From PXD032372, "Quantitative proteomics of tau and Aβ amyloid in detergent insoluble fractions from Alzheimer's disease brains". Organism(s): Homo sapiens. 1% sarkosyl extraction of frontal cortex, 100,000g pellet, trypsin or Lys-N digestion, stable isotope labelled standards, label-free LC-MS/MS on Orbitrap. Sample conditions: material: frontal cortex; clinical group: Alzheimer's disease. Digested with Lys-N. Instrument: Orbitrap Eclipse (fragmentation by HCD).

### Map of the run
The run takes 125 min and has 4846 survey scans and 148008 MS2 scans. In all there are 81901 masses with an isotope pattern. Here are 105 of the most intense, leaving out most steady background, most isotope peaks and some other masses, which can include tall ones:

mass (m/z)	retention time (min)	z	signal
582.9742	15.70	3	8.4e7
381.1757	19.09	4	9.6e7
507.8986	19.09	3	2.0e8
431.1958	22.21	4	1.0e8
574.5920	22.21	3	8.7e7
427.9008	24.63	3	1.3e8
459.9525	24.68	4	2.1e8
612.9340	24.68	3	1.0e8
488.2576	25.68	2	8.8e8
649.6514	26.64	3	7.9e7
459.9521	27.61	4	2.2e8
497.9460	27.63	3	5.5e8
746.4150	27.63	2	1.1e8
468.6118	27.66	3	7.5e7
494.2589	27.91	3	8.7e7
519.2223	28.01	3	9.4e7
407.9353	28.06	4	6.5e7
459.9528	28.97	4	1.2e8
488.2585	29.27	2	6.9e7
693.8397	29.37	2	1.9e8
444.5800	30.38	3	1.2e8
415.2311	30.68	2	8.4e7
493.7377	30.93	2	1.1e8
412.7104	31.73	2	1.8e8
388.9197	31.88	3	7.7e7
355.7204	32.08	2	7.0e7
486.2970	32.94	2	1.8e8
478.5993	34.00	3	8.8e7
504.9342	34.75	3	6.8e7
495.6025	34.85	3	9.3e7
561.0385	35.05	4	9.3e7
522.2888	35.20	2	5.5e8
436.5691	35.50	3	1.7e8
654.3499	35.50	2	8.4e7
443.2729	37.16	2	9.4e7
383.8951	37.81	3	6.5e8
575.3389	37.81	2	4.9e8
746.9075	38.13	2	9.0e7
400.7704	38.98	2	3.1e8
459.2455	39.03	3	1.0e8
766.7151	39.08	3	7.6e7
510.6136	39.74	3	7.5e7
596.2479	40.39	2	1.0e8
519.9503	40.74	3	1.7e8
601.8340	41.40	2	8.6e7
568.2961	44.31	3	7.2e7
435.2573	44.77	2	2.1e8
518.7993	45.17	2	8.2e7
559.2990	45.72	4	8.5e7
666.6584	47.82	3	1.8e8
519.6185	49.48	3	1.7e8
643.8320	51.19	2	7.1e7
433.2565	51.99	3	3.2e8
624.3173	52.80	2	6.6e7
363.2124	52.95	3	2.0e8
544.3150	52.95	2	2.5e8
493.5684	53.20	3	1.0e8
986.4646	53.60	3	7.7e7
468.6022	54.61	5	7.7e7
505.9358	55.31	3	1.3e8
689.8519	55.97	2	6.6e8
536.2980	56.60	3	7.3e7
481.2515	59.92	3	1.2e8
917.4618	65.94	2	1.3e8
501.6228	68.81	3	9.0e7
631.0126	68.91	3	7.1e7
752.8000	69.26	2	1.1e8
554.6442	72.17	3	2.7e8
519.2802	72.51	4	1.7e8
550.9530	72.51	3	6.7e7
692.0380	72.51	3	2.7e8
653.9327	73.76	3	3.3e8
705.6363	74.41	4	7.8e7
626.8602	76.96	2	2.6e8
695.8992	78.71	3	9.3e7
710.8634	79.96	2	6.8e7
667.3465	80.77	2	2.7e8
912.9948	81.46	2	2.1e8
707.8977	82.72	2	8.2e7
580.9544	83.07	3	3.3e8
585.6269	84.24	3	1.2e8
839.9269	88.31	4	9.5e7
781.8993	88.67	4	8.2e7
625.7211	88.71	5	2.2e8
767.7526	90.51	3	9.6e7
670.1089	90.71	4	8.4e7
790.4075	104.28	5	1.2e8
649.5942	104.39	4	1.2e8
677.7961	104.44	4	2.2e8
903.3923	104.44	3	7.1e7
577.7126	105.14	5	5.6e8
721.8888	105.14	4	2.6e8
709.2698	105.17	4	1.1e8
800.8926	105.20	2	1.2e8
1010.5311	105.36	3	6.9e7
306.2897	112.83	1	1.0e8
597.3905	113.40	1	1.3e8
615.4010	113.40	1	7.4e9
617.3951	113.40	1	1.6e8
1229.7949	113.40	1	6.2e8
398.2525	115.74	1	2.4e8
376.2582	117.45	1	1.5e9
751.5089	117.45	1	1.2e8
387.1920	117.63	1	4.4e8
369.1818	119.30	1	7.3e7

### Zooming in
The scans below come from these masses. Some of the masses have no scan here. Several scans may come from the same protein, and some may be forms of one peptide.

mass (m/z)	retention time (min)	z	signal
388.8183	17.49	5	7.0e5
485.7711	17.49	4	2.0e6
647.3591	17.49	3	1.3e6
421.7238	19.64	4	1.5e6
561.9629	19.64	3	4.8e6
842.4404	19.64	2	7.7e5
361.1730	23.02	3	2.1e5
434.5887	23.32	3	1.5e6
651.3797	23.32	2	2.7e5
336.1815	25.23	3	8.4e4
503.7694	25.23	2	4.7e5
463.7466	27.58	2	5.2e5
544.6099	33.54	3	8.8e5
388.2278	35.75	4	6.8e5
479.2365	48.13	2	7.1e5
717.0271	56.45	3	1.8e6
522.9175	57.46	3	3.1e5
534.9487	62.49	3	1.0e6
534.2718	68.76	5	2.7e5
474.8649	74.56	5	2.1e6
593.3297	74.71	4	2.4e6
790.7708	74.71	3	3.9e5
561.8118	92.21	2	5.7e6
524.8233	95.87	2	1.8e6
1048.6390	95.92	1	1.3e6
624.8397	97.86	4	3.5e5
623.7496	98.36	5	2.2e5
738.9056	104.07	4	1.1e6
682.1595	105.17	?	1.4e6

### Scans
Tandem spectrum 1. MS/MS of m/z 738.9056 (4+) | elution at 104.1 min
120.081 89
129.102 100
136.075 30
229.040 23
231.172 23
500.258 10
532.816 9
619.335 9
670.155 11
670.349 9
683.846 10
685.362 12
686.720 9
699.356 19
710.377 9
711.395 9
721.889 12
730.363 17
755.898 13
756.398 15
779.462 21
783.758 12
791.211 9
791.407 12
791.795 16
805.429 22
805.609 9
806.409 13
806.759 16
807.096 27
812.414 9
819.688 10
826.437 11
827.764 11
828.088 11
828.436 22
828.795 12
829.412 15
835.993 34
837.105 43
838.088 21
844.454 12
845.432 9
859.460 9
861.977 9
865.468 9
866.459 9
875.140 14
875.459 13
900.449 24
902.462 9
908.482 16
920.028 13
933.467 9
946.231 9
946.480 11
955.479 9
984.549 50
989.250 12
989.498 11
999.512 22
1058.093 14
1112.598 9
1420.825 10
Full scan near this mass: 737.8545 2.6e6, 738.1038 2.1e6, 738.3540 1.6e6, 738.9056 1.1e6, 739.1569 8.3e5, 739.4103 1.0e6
Plausible peptides:
* KEQTADGVAVIPVLQRTLHYEC[Carbamidomethyl]IVLV isolated at M+1, 90%
Protein: ADP-sugar pyrophosphatase (NUDT5, Q9UKK9)
Annotation: 231.172 -> y2 | 829.412 -> b8 | 900.449 -> b9 | 999.512 -> b10 | 500.258 -> b10(2+) | 1112.598 -> b11 | 711.395 -> b14(2+) | 783.758 -> b21(3+) | 837.105 -> b22(3+) | 136.075 -> imm Y

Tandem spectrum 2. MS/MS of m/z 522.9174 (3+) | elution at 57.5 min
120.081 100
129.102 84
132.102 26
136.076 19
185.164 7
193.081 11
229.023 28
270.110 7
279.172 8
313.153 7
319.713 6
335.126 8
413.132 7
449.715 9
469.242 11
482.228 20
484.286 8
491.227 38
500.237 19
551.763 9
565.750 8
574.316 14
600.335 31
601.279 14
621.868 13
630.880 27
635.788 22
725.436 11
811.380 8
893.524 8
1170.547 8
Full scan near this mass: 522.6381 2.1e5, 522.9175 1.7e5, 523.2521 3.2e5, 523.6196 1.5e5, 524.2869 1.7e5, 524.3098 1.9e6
Plausible peptides:
* KGAC[Carbamidomethyl]ASHVSTMASFL, 99%
Protein: Drebrin-like protein (DBNL, Q9UJU6)
Annotation: 132.102 -> y1 | 279.172 -> y2 | 811.380 -> b8 | 449.715 -> b9(2+) | 500.237 -> b10(2+) | 565.750 -> b11(2+) | 601.279 -> b12(2+) | 120.081 -> b3-H2O(2+) | 491.227 -> b10-H2O(2+) | 635.788 -> b13-H2O(2+)

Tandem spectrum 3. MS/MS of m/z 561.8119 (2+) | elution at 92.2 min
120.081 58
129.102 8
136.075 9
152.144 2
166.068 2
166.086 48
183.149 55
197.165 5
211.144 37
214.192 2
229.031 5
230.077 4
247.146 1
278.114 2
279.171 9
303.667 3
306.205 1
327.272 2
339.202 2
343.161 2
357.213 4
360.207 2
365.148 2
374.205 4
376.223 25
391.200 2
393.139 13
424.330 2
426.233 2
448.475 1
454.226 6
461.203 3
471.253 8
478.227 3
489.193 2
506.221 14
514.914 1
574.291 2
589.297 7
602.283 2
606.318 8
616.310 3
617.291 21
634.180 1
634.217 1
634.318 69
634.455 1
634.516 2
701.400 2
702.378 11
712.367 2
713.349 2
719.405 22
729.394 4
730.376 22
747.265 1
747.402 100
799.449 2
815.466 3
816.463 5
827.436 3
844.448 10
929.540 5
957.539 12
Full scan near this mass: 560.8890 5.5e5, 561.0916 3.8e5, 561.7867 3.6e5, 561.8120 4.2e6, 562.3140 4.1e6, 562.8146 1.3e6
Plausible peptides:
* KIDNYIPIF, 99%
Protein: V-type proton ATPase subunit d 1 (ATP6V0D1, P61421)
Annotation: 166.086 -> y1 | 279.171 -> y2 | 376.223 -> y3 | 357.213 -> b3 | 471.253 -> b4 | 634.318 -> b5 | 747.402 -> b6 | 374.205 -> b6(2+) | 844.448 -> b7 | 957.539 -> b8 | 339.202 -> b3-H2O | 454.226 -> b4-NH3 | 616.310 -> b5-H2O | 617.291 -> b5-NH3 | 729.394 -> b6-H2O | 730.376 -> b6-NH3 | 827.436 -> b7-NH3 | 214.192 -> a2 | 719.405 -> a6 | 816.463 -> a7 | 929.540 -> a8 | 183.149 -> int IP-CO | 211.144 -> int IP | 230.077 -> int DN | 278.114 -> int NY | 343.161 -> int IDN | 391.200 -> int NYI | 393.139 -> int DNY | 506.221 -> int IDNY | 120.081 -> imm F | 136.075 -> imm Y

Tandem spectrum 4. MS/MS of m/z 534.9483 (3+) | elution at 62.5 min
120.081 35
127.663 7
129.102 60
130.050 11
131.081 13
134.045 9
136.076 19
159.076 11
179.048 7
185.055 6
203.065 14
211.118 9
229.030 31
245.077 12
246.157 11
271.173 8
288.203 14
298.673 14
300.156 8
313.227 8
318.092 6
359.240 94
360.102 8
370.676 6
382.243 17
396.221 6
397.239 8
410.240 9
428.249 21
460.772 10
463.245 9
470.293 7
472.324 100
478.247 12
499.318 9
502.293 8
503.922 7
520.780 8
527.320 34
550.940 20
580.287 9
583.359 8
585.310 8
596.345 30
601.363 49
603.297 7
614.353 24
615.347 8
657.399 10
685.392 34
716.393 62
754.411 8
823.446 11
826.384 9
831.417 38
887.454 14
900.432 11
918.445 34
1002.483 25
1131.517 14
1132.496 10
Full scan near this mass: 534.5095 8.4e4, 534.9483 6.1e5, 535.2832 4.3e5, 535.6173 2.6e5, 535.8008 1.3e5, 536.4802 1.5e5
Plausible peptides:
* KALDVSASDDEIARL, 99%
Protein: Acylamino-acid-releasing enzyme (APEH, P13798)
Annotation: 288.203 -> y2 | 359.240 -> y3 | 472.324 -> y4 | 601.363 -> y5 | 716.393 -> y6 | 831.417 -> y7 | 918.445 -> y8 | 313.227 -> b3 | 428.249 -> b4 | 527.320 -> b5 | 614.353 -> b6 | 685.392 -> b7 | 887.454 -> b9 | 1002.483 -> b10 | 1131.517 -> b11 | 271.173 -> y2-NH3 | 583.359 -> y5-H2O | 900.432 -> y8-H2O | 410.240 -> b4-H2O | 596.345 -> b6-H2O | 298.673 -> b6-H2O(2+) | 754.411 -> b8-H2O | 131.081 -> int SA-CO | 159.076 -> int SA | 185.055 -> int SD-H2O | 203.065 -> int SD | 245.077 -> int DE | 300.156 -> int ALD | 318.092 -> int SDD | 360.102 -> int DDE

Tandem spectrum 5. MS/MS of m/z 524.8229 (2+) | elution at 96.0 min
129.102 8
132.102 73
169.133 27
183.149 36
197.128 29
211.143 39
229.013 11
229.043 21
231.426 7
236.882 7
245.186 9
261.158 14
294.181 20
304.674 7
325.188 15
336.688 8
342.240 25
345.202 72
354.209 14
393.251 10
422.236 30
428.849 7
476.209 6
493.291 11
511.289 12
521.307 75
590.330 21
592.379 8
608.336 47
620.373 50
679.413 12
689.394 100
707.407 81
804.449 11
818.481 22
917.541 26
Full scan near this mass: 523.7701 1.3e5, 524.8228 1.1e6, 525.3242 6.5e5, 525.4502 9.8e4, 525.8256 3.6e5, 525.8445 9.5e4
Plausible peptides:
* VPPVQVSPLI, 98%
Protein: ATP synthase F(0) complex subunit e, mitochondrial (ATP5ME, P56385)
Annotation: 132.102 -> y1 | 245.186 -> y2 | 342.240 -> y3 | 197.128 -> b2 | 294.181 -> b3 | 393.251 -> b4 | 521.307 -> b5 | 620.373 -> b6 | 707.407 -> b7 | 917.541 -> b9 | 689.394 -> b7-H2O | 169.133 -> a2 | 592.379 -> a6 | 679.413 -> a7 | 183.149 -> int PL-CO | 211.143 -> int PL | 325.188 -> int PVQ | 422.236 -> int PPVQ | 511.289 -> int PVQVS | 608.336 -> int PPVQVS

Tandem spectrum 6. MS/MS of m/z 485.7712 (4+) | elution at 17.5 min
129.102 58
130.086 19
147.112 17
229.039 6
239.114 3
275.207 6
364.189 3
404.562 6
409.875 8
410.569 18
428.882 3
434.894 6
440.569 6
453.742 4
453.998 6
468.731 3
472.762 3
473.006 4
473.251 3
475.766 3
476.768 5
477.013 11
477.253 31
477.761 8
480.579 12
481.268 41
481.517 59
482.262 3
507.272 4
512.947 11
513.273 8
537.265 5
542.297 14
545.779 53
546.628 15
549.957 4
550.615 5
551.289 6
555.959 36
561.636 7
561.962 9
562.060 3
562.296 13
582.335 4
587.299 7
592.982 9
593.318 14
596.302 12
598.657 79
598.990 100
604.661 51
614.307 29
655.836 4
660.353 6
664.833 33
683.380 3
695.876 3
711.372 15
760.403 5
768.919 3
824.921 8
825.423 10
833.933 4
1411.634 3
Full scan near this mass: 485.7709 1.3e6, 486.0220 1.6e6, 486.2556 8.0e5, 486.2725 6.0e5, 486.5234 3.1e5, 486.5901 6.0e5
Plausible peptides:
* KPRAEEERRIAAEEKK, 90%
Protein: ATP synthase F(0) complex subunit e, mitochondrial (ATP5ME, P56385)
Annotation: 147.112 -> y1 | 275.207 -> y2 | 410.569 -> y10(3+) | 604.661 -> y15(3+) | 582.335 -> b5 | 711.372 -> b6 | 768.919 -> b13(2+) | 512.947 -> b13(3+) | 555.959 -> b14(3+) | 598.657 -> b15(3+) | 129.102 -> y1-H2O | 130.086 -> y1-NH3 | 587.299 -> y5-NH3 | 695.876 -> b12-NH3(2+) | 760.403 -> b13-NH3(2+) | 824.921 -> b14-NH3(2+) | 683.380 -> a6 | 481.268 -> precursor-H2O(4+) | 481.517 -> precursor-NH3(4+) | 598.990 -> b15(3+) M+1 | 825.423 -> b14-NH3(2+) M+1

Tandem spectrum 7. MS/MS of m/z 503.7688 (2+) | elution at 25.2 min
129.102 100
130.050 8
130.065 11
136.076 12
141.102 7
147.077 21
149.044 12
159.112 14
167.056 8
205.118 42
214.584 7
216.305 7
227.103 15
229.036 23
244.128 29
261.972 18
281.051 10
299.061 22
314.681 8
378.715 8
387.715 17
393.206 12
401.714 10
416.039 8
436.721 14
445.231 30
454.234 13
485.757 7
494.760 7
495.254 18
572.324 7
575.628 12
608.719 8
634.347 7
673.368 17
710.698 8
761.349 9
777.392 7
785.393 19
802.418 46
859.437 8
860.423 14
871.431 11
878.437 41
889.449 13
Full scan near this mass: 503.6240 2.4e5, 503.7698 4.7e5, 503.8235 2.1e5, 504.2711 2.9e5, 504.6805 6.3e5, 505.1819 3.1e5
Plausible peptides:
* KTRTWESV, 95%
Protein: ADP-sugar pyrophosphatase (NUDT5, Q9UKK9)
Annotation: 205.118 -> y2 | 777.392 -> y6 | 878.437 -> y7 | 673.368 -> b5 | 802.418 -> b6 | 401.714 -> b6(2+) | 889.449 -> b7 | 445.231 -> b7(2+) | 860.423 -> y7-H2O | 785.393 -> b6-NH3 | 393.206 -> b6-NH3(2+) | 871.431 -> b7-H2O | 436.721 -> b7-NH3(2+) | 494.760 -> precursor-H2O(2+) | 495.254 -> precursor-NH3(2+)

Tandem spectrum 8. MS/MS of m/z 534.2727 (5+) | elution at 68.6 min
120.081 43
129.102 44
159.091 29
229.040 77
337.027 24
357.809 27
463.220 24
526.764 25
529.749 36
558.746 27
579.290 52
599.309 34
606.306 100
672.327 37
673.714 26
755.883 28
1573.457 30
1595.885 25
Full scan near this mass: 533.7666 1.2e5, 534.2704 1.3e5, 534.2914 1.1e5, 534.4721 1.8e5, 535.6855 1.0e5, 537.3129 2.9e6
Plausible peptides:
* KEQEC[Carbamidomethyl]RNIVWIAEC[Carbamidomethyl]IAQRHRA, 60%
* another sequence or form, 40%
Protein: V-type proton ATPase subunit d 1 (ATP6V0D1, P61421), if the peptide is right
Annotation: 606.306 -> y10(2+) | 755.883 -> y12(2+) | 529.749 -> b8(2+) | 579.290 -> b9(2+) | 672.327 -> b10(2+) | 159.091 -> imm W

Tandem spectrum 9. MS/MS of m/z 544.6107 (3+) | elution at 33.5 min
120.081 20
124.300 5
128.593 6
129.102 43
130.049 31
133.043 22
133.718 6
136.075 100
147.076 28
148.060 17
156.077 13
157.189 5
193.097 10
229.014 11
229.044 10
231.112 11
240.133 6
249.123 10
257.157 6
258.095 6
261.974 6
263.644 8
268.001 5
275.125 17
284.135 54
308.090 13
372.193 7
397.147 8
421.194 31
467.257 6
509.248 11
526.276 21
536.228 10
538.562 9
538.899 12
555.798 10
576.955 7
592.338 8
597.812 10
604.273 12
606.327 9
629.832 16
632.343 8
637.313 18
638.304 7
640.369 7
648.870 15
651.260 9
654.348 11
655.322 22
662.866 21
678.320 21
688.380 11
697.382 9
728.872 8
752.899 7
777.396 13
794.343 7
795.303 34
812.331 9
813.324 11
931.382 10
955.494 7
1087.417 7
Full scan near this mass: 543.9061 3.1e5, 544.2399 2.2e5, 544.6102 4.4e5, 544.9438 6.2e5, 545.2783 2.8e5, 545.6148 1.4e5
Plausible peptides:
* KQLNENQVRTLC[Carbamidomethyl]E, 99%
Protein: Serine/threonine-protein phosphatase 2A catalytic subunit beta isoform (PPP2CB, P62714)
Annotation: 148.060 -> y1 | 308.090 -> y2 | 678.320 -> y5 | 777.396 -> y6 | 257.157 -> b2 | 555.798 -> b9(2+) | 606.327 -> b10(2+) | 662.866 -> b11(2+) | 130.049 -> y1-H2O | 240.133 -> b2-NH3 | 120.081 -> b2-H2O(2+) | 467.257 -> b4-NH3 | 597.812 -> b10-NH3(2+) | 654.348 -> b11-NH3(2+) | 133.043 -> imm C(cam)

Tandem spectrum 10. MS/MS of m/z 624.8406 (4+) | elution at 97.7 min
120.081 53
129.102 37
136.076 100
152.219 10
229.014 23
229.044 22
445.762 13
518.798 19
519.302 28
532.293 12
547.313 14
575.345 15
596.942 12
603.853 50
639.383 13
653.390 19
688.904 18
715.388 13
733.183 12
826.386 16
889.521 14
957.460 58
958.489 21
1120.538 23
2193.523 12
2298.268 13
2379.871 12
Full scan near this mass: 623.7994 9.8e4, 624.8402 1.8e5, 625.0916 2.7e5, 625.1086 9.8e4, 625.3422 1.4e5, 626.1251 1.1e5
Plausible peptides:
* KLGRYSALFLGVAYGATRYNYL, 90%
Protein: ATP synthase F(0) complex subunit e, mitochondrial (ATP5ME, P56385)
Annotation: 957.460 -> y8 | 1120.538 -> y9 | 889.521 -> b8 | 518.798 -> b9(2+) | 575.345 -> b10(2+) | 603.853 -> b11(2+) | 653.390 -> b12(2+) | 688.904 -> b13(2+) | 120.081 -> imm F | 136.076 -> imm Y

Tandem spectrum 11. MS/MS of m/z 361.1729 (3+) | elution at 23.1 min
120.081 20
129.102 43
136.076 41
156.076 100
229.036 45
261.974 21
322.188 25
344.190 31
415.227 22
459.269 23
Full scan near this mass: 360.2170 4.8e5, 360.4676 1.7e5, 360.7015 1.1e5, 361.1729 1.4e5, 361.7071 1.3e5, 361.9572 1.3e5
Plausible peptides:
* KASGANYSFH, 90%
Protein: Drebrin-like protein (DBNL, Q9UJU6)
Annotation: 156.076 -> y1 | 344.190 -> b4 | 415.227 -> b5 | 120.081 -> imm F | 136.076 -> imm Y

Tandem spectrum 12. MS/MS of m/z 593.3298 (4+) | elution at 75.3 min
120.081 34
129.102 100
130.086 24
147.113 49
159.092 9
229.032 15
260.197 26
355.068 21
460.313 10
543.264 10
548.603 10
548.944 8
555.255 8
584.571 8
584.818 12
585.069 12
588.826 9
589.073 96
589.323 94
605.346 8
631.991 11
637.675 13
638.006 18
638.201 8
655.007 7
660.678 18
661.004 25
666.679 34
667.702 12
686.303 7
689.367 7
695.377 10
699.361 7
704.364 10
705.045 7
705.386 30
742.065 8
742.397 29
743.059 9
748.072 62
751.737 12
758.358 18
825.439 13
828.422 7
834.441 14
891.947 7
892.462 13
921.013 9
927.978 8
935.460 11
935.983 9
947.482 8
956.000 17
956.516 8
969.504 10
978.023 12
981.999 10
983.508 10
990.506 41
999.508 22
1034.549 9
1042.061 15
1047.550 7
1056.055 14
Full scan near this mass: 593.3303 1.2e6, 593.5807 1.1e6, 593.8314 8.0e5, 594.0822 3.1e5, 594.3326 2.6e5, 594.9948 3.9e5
Plausible peptides:
* KQDELKRIARELAEDDSILK, 90%
Protein: ATP synthase F(0) complex subunit e, mitochondrial (ATP5ME, P56385)
Annotation: 147.113 -> y1 | 260.197 -> y2 | 460.313 -> y4 | 705.386 -> y18(3+) | 748.072 -> y19(3+) | 956.000 -> b16(2+) | 637.675 -> b16(3+) | 999.508 -> b17(2+) | 666.679 -> b17(3+) | 1056.055 -> b18(2+) | 742.065 -> b19(3+) | 129.102 -> y1-H2O | 130.086 -> y1-NH3 | 120.081 -> b2-H2O(2+) | 947.482 -> b16-NH3(2+) | 990.506 -> b17-H2O(2+) | 1047.550 -> b18-NH3(2+) | 588.826 -> precursor-H2O(4+) | 589.073 -> precursor-NH3(4+) | 589.323 -> precursor-NH3(4+) M+1 | 638.006 -> b16(3+) M+1

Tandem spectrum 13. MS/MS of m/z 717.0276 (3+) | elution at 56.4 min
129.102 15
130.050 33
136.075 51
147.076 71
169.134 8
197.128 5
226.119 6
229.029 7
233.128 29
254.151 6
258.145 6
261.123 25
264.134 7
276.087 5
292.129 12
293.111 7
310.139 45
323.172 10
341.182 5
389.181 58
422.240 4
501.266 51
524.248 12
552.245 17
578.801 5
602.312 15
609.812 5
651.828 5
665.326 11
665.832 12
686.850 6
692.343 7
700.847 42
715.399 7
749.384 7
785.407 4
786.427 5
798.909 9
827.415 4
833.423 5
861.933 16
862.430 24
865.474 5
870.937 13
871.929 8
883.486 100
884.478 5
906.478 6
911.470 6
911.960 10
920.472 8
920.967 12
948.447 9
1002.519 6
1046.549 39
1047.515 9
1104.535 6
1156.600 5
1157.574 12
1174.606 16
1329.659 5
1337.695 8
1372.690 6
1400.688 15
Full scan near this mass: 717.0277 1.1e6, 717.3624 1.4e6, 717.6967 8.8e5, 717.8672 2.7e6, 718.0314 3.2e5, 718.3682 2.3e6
Plausible peptides:
* KESGRFQDVGPQAPVGSVYQ, 99%
Protein: Drebrin-like protein (DBNL, Q9UJU6)
Annotation: 147.076 -> y1 | 310.139 -> y2 | 749.384 -> y7 | 258.145 -> b2 | 833.423 -> b7 | 948.447 -> b8 | 1047.515 -> b9 | 1104.535 -> b10 | 1329.659 -> b12 | 665.326 -> b12(2+) | 1400.688 -> b13 | 700.847 -> b13(2+) | 798.909 -> b15(2+) | 827.415 -> b16(2+) | 870.937 -> b17(2+) | 920.472 -> b18(2+) | 130.050 -> y1-NH3 | 292.129 -> y2-H2O | 293.111 -> y2-NH3 | 692.343 -> b13-NH3(2+) | 861.933 -> b17-H2O(2+) | 862.430 -> b17-NH3(2+) | 911.470 -> b18-H2O(2+) | 911.960 -> b18-NH3(2+) | 1372.690 -> a13 | 169.134 -> int PV-CO | 197.128 -> int PV | 226.119 -> int PQ | 254.151 -> int VGP | 341.182 -> int PVGS | 136.075 -> imm Y | 665.832 -> b12(2+) M+1 | 920.967 -> b18(2+) M+1
Further peaks fit a co-eluting peptide: PYQYPALTPEQK/2 at m/z 717.87, with 261.123 -> b2 | 389.181 -> b3 | 501.266 -> y4 | 552.245 -> b4 | 602.312 -> y5 | 715.399 -> y6 | 883.486 -> y8 | 1046.549 -> y9 | 1174.606 -> y10

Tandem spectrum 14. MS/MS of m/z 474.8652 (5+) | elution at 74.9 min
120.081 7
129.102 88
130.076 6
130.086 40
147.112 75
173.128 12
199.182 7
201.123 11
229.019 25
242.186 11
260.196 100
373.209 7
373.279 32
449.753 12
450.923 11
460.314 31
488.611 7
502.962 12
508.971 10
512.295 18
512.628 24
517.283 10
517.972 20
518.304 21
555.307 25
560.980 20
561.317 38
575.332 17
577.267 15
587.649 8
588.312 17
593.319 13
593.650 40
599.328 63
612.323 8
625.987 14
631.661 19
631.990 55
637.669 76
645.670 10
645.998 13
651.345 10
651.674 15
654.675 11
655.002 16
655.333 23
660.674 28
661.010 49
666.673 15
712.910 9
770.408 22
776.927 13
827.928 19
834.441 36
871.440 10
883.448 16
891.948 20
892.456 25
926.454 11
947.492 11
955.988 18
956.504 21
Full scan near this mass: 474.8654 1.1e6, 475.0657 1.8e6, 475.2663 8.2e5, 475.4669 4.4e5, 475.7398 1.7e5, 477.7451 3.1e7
The same neutral mass as scan 12, at another charge and at about the same time. The peaks in common include that scan's b16(2+), b16(3+), b17(3+), y1, y2 and y4.
Plausible peptides:
* KQDELKRIARELAEDDSILK, 90%
Protein: ATP synthase F(0) complex subunit e, mitochondrial (ATP5ME, P56385)
Annotation: 147.112 -> y1 | 260.196 -> y2 | 373.279 -> y3 | 460.314 -> y4 | 575.332 -> y5 | 449.753 -> b7(2+) | 517.972 -> b13(3+) | 560.980 -> b14(3+) | 599.328 -> b15(3+) | 955.988 -> b16(2+) | 637.669 -> b16(3+) | 666.673 -> b17(3+) | 129.102 -> y1-H2O | 130.086 -> y1-NH3 | 242.186 -> y2-H2O | 120.081 -> b2-H2O(2+) | 947.492 -> b16-NH3(2+) | 518.304 -> b13(3+) M+1 | 561.317 -> b14(3+) M+1

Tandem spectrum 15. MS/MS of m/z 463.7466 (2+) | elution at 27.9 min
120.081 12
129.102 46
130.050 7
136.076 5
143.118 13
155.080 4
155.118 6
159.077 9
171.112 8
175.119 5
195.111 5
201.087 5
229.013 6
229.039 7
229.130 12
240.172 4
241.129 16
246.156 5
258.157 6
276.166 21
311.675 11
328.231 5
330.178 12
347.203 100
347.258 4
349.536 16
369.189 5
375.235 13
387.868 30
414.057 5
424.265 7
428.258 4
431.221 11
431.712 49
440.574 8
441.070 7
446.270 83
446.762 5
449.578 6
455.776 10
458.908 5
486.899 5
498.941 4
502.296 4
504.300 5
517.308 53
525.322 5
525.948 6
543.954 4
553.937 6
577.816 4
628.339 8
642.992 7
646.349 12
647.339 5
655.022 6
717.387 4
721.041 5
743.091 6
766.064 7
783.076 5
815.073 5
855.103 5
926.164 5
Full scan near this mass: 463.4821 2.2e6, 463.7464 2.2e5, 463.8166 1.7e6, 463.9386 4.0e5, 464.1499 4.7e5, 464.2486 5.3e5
Plausible peptides: no reliable match

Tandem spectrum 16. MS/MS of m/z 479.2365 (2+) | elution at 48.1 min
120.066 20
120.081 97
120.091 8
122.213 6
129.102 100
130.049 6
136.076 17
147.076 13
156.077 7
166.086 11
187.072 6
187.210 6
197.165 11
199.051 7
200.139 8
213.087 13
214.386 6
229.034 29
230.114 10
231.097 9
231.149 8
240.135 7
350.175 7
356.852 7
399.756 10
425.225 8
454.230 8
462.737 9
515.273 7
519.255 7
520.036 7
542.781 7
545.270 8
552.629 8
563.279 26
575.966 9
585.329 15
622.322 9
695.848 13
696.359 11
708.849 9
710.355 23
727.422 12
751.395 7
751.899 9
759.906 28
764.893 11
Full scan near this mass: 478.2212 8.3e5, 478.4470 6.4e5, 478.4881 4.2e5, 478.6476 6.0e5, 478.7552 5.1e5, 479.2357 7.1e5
Plausible peptides:
* KAESFFQT, 85%
* another sequence or form, 15%
Protein: Acylamino-acid-releasing enzyme (APEH, P13798)
Annotation: 120.066 -> y1 | 200.139 -> b2 | 563.279 -> b5 | 710.355 -> b6 | 230.114 -> y2-H2O | 231.097 -> y2-NH3 | 545.270 -> b5-H2O | 120.081 -> imm F

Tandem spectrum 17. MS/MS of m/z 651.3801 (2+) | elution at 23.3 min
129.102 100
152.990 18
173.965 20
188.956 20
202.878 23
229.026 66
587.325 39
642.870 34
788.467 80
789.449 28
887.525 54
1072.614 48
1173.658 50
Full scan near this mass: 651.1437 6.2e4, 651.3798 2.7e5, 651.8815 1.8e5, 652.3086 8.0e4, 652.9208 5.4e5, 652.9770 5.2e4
Plausible peptides:
* KTNAVSEIKRVG, 90%
Protein: Drebrin-like protein (DBNL, Q9UJU6)
Annotation: 788.467 -> y7 | 887.525 -> y8 | 1072.614 -> y10 | 1173.658 -> y11 | 587.325 -> y11(2+) | 642.870 -> precursor-NH3(2+)

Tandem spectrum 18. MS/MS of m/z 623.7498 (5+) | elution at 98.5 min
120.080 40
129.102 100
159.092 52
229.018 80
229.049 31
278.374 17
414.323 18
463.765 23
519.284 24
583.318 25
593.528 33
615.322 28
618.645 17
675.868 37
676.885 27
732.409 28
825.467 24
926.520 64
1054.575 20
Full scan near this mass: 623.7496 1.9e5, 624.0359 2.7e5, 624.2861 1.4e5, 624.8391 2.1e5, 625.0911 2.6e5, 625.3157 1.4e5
Plausible peptides:
* KARDIPVVIDADGLWLVAQQPALIHGYR, 60%
* another sequence or form, 40%
Protein: ATP-dependent (S)-NAD(P)H-hydrate dehydratase (NAXD, Q8IW45), if the peptide is right
Annotation: 926.520 -> y8 | 463.765 -> y8(2+) | 1054.575 -> y9 | 676.885 -> y12(2+) | 675.868 -> b13(2+) | 732.409 -> b14(2+) | 825.467 -> b15(2+) | 519.284 -> y9-NH3(2+) | 583.318 -> y10-NH3(2+) | 159.092 -> imm W

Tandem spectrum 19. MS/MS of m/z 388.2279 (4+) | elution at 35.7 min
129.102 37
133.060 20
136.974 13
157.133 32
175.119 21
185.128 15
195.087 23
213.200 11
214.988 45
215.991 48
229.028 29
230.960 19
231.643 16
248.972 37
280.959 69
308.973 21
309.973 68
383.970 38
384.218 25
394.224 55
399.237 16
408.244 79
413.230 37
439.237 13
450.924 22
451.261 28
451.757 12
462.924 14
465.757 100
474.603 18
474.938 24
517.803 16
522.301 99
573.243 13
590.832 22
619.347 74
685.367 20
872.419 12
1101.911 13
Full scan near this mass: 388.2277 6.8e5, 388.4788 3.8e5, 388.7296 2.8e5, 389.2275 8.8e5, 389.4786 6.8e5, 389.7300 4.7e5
Plausible peptides:
* KALGHLDLSGNRLR, 99%
Protein: Leucine-rich alpha-2-glycoprotein (LRG1, P02750)
Annotation: 175.119 -> y1 | 408.244 -> y7(2+) | 465.757 -> y8(2+) | 522.301 -> y9(2+) | 590.832 -> y10(2+) | 394.224 -> y10(3+) | 619.347 -> y11(2+) | 413.230 -> y11(3+) | 450.924 -> y12(3+) | 474.603 -> y13(3+) | 685.367 -> y6-NH3 | 399.237 -> y7-H2O(2+) | 383.970 -> precursor-NH3(4+) | 157.133 -> int AL-CO | 185.128 -> int AL | 195.087 -> int GH | 384.218 -> precursor-NH3(4+) M+1 | 451.261 -> y12(3+) M+1 | 474.938 -> y13(3+) M+1

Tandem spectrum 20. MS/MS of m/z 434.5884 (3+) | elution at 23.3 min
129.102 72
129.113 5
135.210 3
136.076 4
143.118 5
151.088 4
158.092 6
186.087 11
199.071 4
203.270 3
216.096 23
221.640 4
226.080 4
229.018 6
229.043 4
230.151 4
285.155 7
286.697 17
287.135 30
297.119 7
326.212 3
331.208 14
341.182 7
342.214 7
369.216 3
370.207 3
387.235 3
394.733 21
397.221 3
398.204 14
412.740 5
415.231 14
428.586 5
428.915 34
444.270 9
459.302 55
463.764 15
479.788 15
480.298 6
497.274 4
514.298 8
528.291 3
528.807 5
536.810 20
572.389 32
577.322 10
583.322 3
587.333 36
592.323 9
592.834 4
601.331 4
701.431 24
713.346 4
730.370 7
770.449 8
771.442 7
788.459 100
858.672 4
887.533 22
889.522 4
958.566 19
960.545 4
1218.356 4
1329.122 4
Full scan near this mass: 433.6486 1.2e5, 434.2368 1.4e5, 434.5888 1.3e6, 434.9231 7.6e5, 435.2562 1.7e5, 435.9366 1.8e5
The same neutral mass as scan 17, in a different charge state and at about the same time. Shared peaks include scan 17's y7, y8 and y11(2+).
Plausible peptides:
* KTNAVSEIKRVG, 99%
Protein: Drebrin-like protein (DBNL, Q9UJU6)
Annotation: 331.208 -> y3 | 459.302 -> y4 | 572.389 -> y5 | 286.697 -> y5(2+) | 701.431 -> y6 | 788.459 -> y7 | 394.733 -> y7(2+) | 887.533 -> y8 | 444.270 -> y8(2+) | 958.566 -> y9 | 479.788 -> y9(2+) | 536.810 -> y10(2+) | 587.333 -> y11(2+) | 230.151 -> b2 | 415.231 -> b4 | 514.298 -> b5 | 601.331 -> b6 | 730.370 -> b7 | 221.640 -> y4-NH3(2+) | 342.214 -> y6-H2O(2+) | 770.449 -> y7-H2O | 771.442 -> y7-NH3 | 528.291 -> y10-NH3(2+) | 397.221 -> b4-H2O | 398.204 -> b4-NH3 | 497.274 -> b5-NH3 | 583.322 -> b6-H2O | 713.346 -> b7-NH3 | 387.235 -> a4 | 428.586 -> precursor-H2O(3+) | 428.915 -> precursor-NH3(3+) | 158.092 -> int NA-CO | 186.087 -> int NA | 216.096 -> int TN | 285.155 -> int NAV | 287.135 -> int TNA | 129.113 -> imm R

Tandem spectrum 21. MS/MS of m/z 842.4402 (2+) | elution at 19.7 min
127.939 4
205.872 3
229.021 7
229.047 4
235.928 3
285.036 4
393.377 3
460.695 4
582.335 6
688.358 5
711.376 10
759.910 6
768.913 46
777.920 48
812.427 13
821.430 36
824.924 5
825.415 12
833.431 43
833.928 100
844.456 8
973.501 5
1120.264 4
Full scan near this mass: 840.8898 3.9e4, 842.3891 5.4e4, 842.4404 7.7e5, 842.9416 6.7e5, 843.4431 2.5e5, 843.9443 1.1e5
Compared with scan 6, the neutral mass is about 256.19 Da lighter. The peaks in common include that scan's b5, b6 and b13(2+).
Plausible peptides:
* KPRAEEERRIAAEE, 90%
Protein: ATP synthase F(0) complex subunit e, mitochondrial (ATP5ME, P56385)
Annotation: 688.358 -> y6 | 844.456 -> y7 | 973.501 -> y8 | 582.335 -> b5 | 711.376 -> b6 | 768.913 -> b13(2+) | 759.910 -> b13-H2O(2+) | 833.431 -> precursor-H2O(2+) | 833.928 -> precursor-NH3(2+)

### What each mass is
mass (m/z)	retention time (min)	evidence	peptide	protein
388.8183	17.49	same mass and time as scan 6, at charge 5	KPRAEEERRIAAEEKK	ATP5ME
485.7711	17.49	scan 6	KPRAEEERRIAAEEKK	ATP5ME
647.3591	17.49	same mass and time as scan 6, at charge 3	KPRAEEERRIAAEEKK	ATP5ME
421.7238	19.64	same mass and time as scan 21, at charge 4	KPRAEEERRIAAEE	ATP5ME
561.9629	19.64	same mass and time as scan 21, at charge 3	KPRAEEERRIAAEE	ATP5ME
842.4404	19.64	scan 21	KPRAEEERRIAAEE	ATP5ME
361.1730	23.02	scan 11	KASGANYSFH	DBNL
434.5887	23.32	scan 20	KTNAVSEIKRVG	DBNL
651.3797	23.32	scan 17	KTNAVSEIKRVG	DBNL
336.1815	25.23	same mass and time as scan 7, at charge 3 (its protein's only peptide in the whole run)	KTRTWESV	NUDT5 (rests on one peptide)
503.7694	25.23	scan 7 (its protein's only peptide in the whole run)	KTRTWESV	NUDT5 (rests on one peptide)
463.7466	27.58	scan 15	unlabelled	-
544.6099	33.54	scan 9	KQLNENQVRTLC[Carbamidomethyl]E	PPP2CB
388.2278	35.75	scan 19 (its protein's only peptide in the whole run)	KALGHLDLSGNRLR	LRG1 (rests on one peptide)
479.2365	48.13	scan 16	KAESFFQT	APEH
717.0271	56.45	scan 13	KESGRFQDVGPQAPVGSVYQ	DBNL
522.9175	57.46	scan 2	KGAC[Carbamidomethyl]ASHVSTMASFL	DBNL
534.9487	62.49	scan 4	KALDVSASDDEIARL	APEH
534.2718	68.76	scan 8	KEQEC[Carbamidomethyl]RNIVWIAEC[Carbamidomethyl]IAQRHRA (uncertain)	ATP6V0D1, if the peptide is right
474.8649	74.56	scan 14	KQDELKRIARELAEDDSILK	ATP5ME
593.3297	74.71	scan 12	KQDELKRIARELAEDDSILK	ATP5ME
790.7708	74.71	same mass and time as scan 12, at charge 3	KQDELKRIARELAEDDSILK	ATP5ME
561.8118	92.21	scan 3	KIDNYIPIF	ATP6V0D1
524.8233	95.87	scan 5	VPPVQVSPLI	ATP5ME
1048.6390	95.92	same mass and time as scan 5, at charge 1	VPPVQVSPLI	ATP5ME
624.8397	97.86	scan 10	KLGRYSALFLGVAYGATRYNYL	ATP5ME
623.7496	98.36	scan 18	KARDIPVVIDADGLWLVAQQPALIHGYR (uncertain)	NAXD, if the peptide is right
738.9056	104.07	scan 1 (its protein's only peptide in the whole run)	KEQTADGVAVIPVLQRTLHYEC[Carbamidomethyl]IVLV isolated at M+1	NUDT5 (rests on one peptide)
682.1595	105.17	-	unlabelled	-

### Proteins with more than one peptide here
- Scans 1 and 7: 2 peptides of ADP-sugar pyrophosphatase (NUDT5, Q9UKK9). These scans cover residues 42-49 and 55-80 of its 219 residues.
- Scans 2, 11, 13, 17 and 20: 4 peptides of Drebrin-like protein (DBNL, Q9UJU6). These scans cover residues 94-108 and 134-175 of its 430 residues.
- Scans 4 and 16: 2 peptides of Acylamino-acid-releasing enzyme (APEH, P13798). These scans cover residues 172-194 of its 732 residues.
- Scans 5, 6, 10, 12, 14 and 21: 5 peptides of ATP synthase F(0) complex subunit e, mitochondrial (ATP5ME, P56385). These scans cover residues 2-69 of its 69 residues.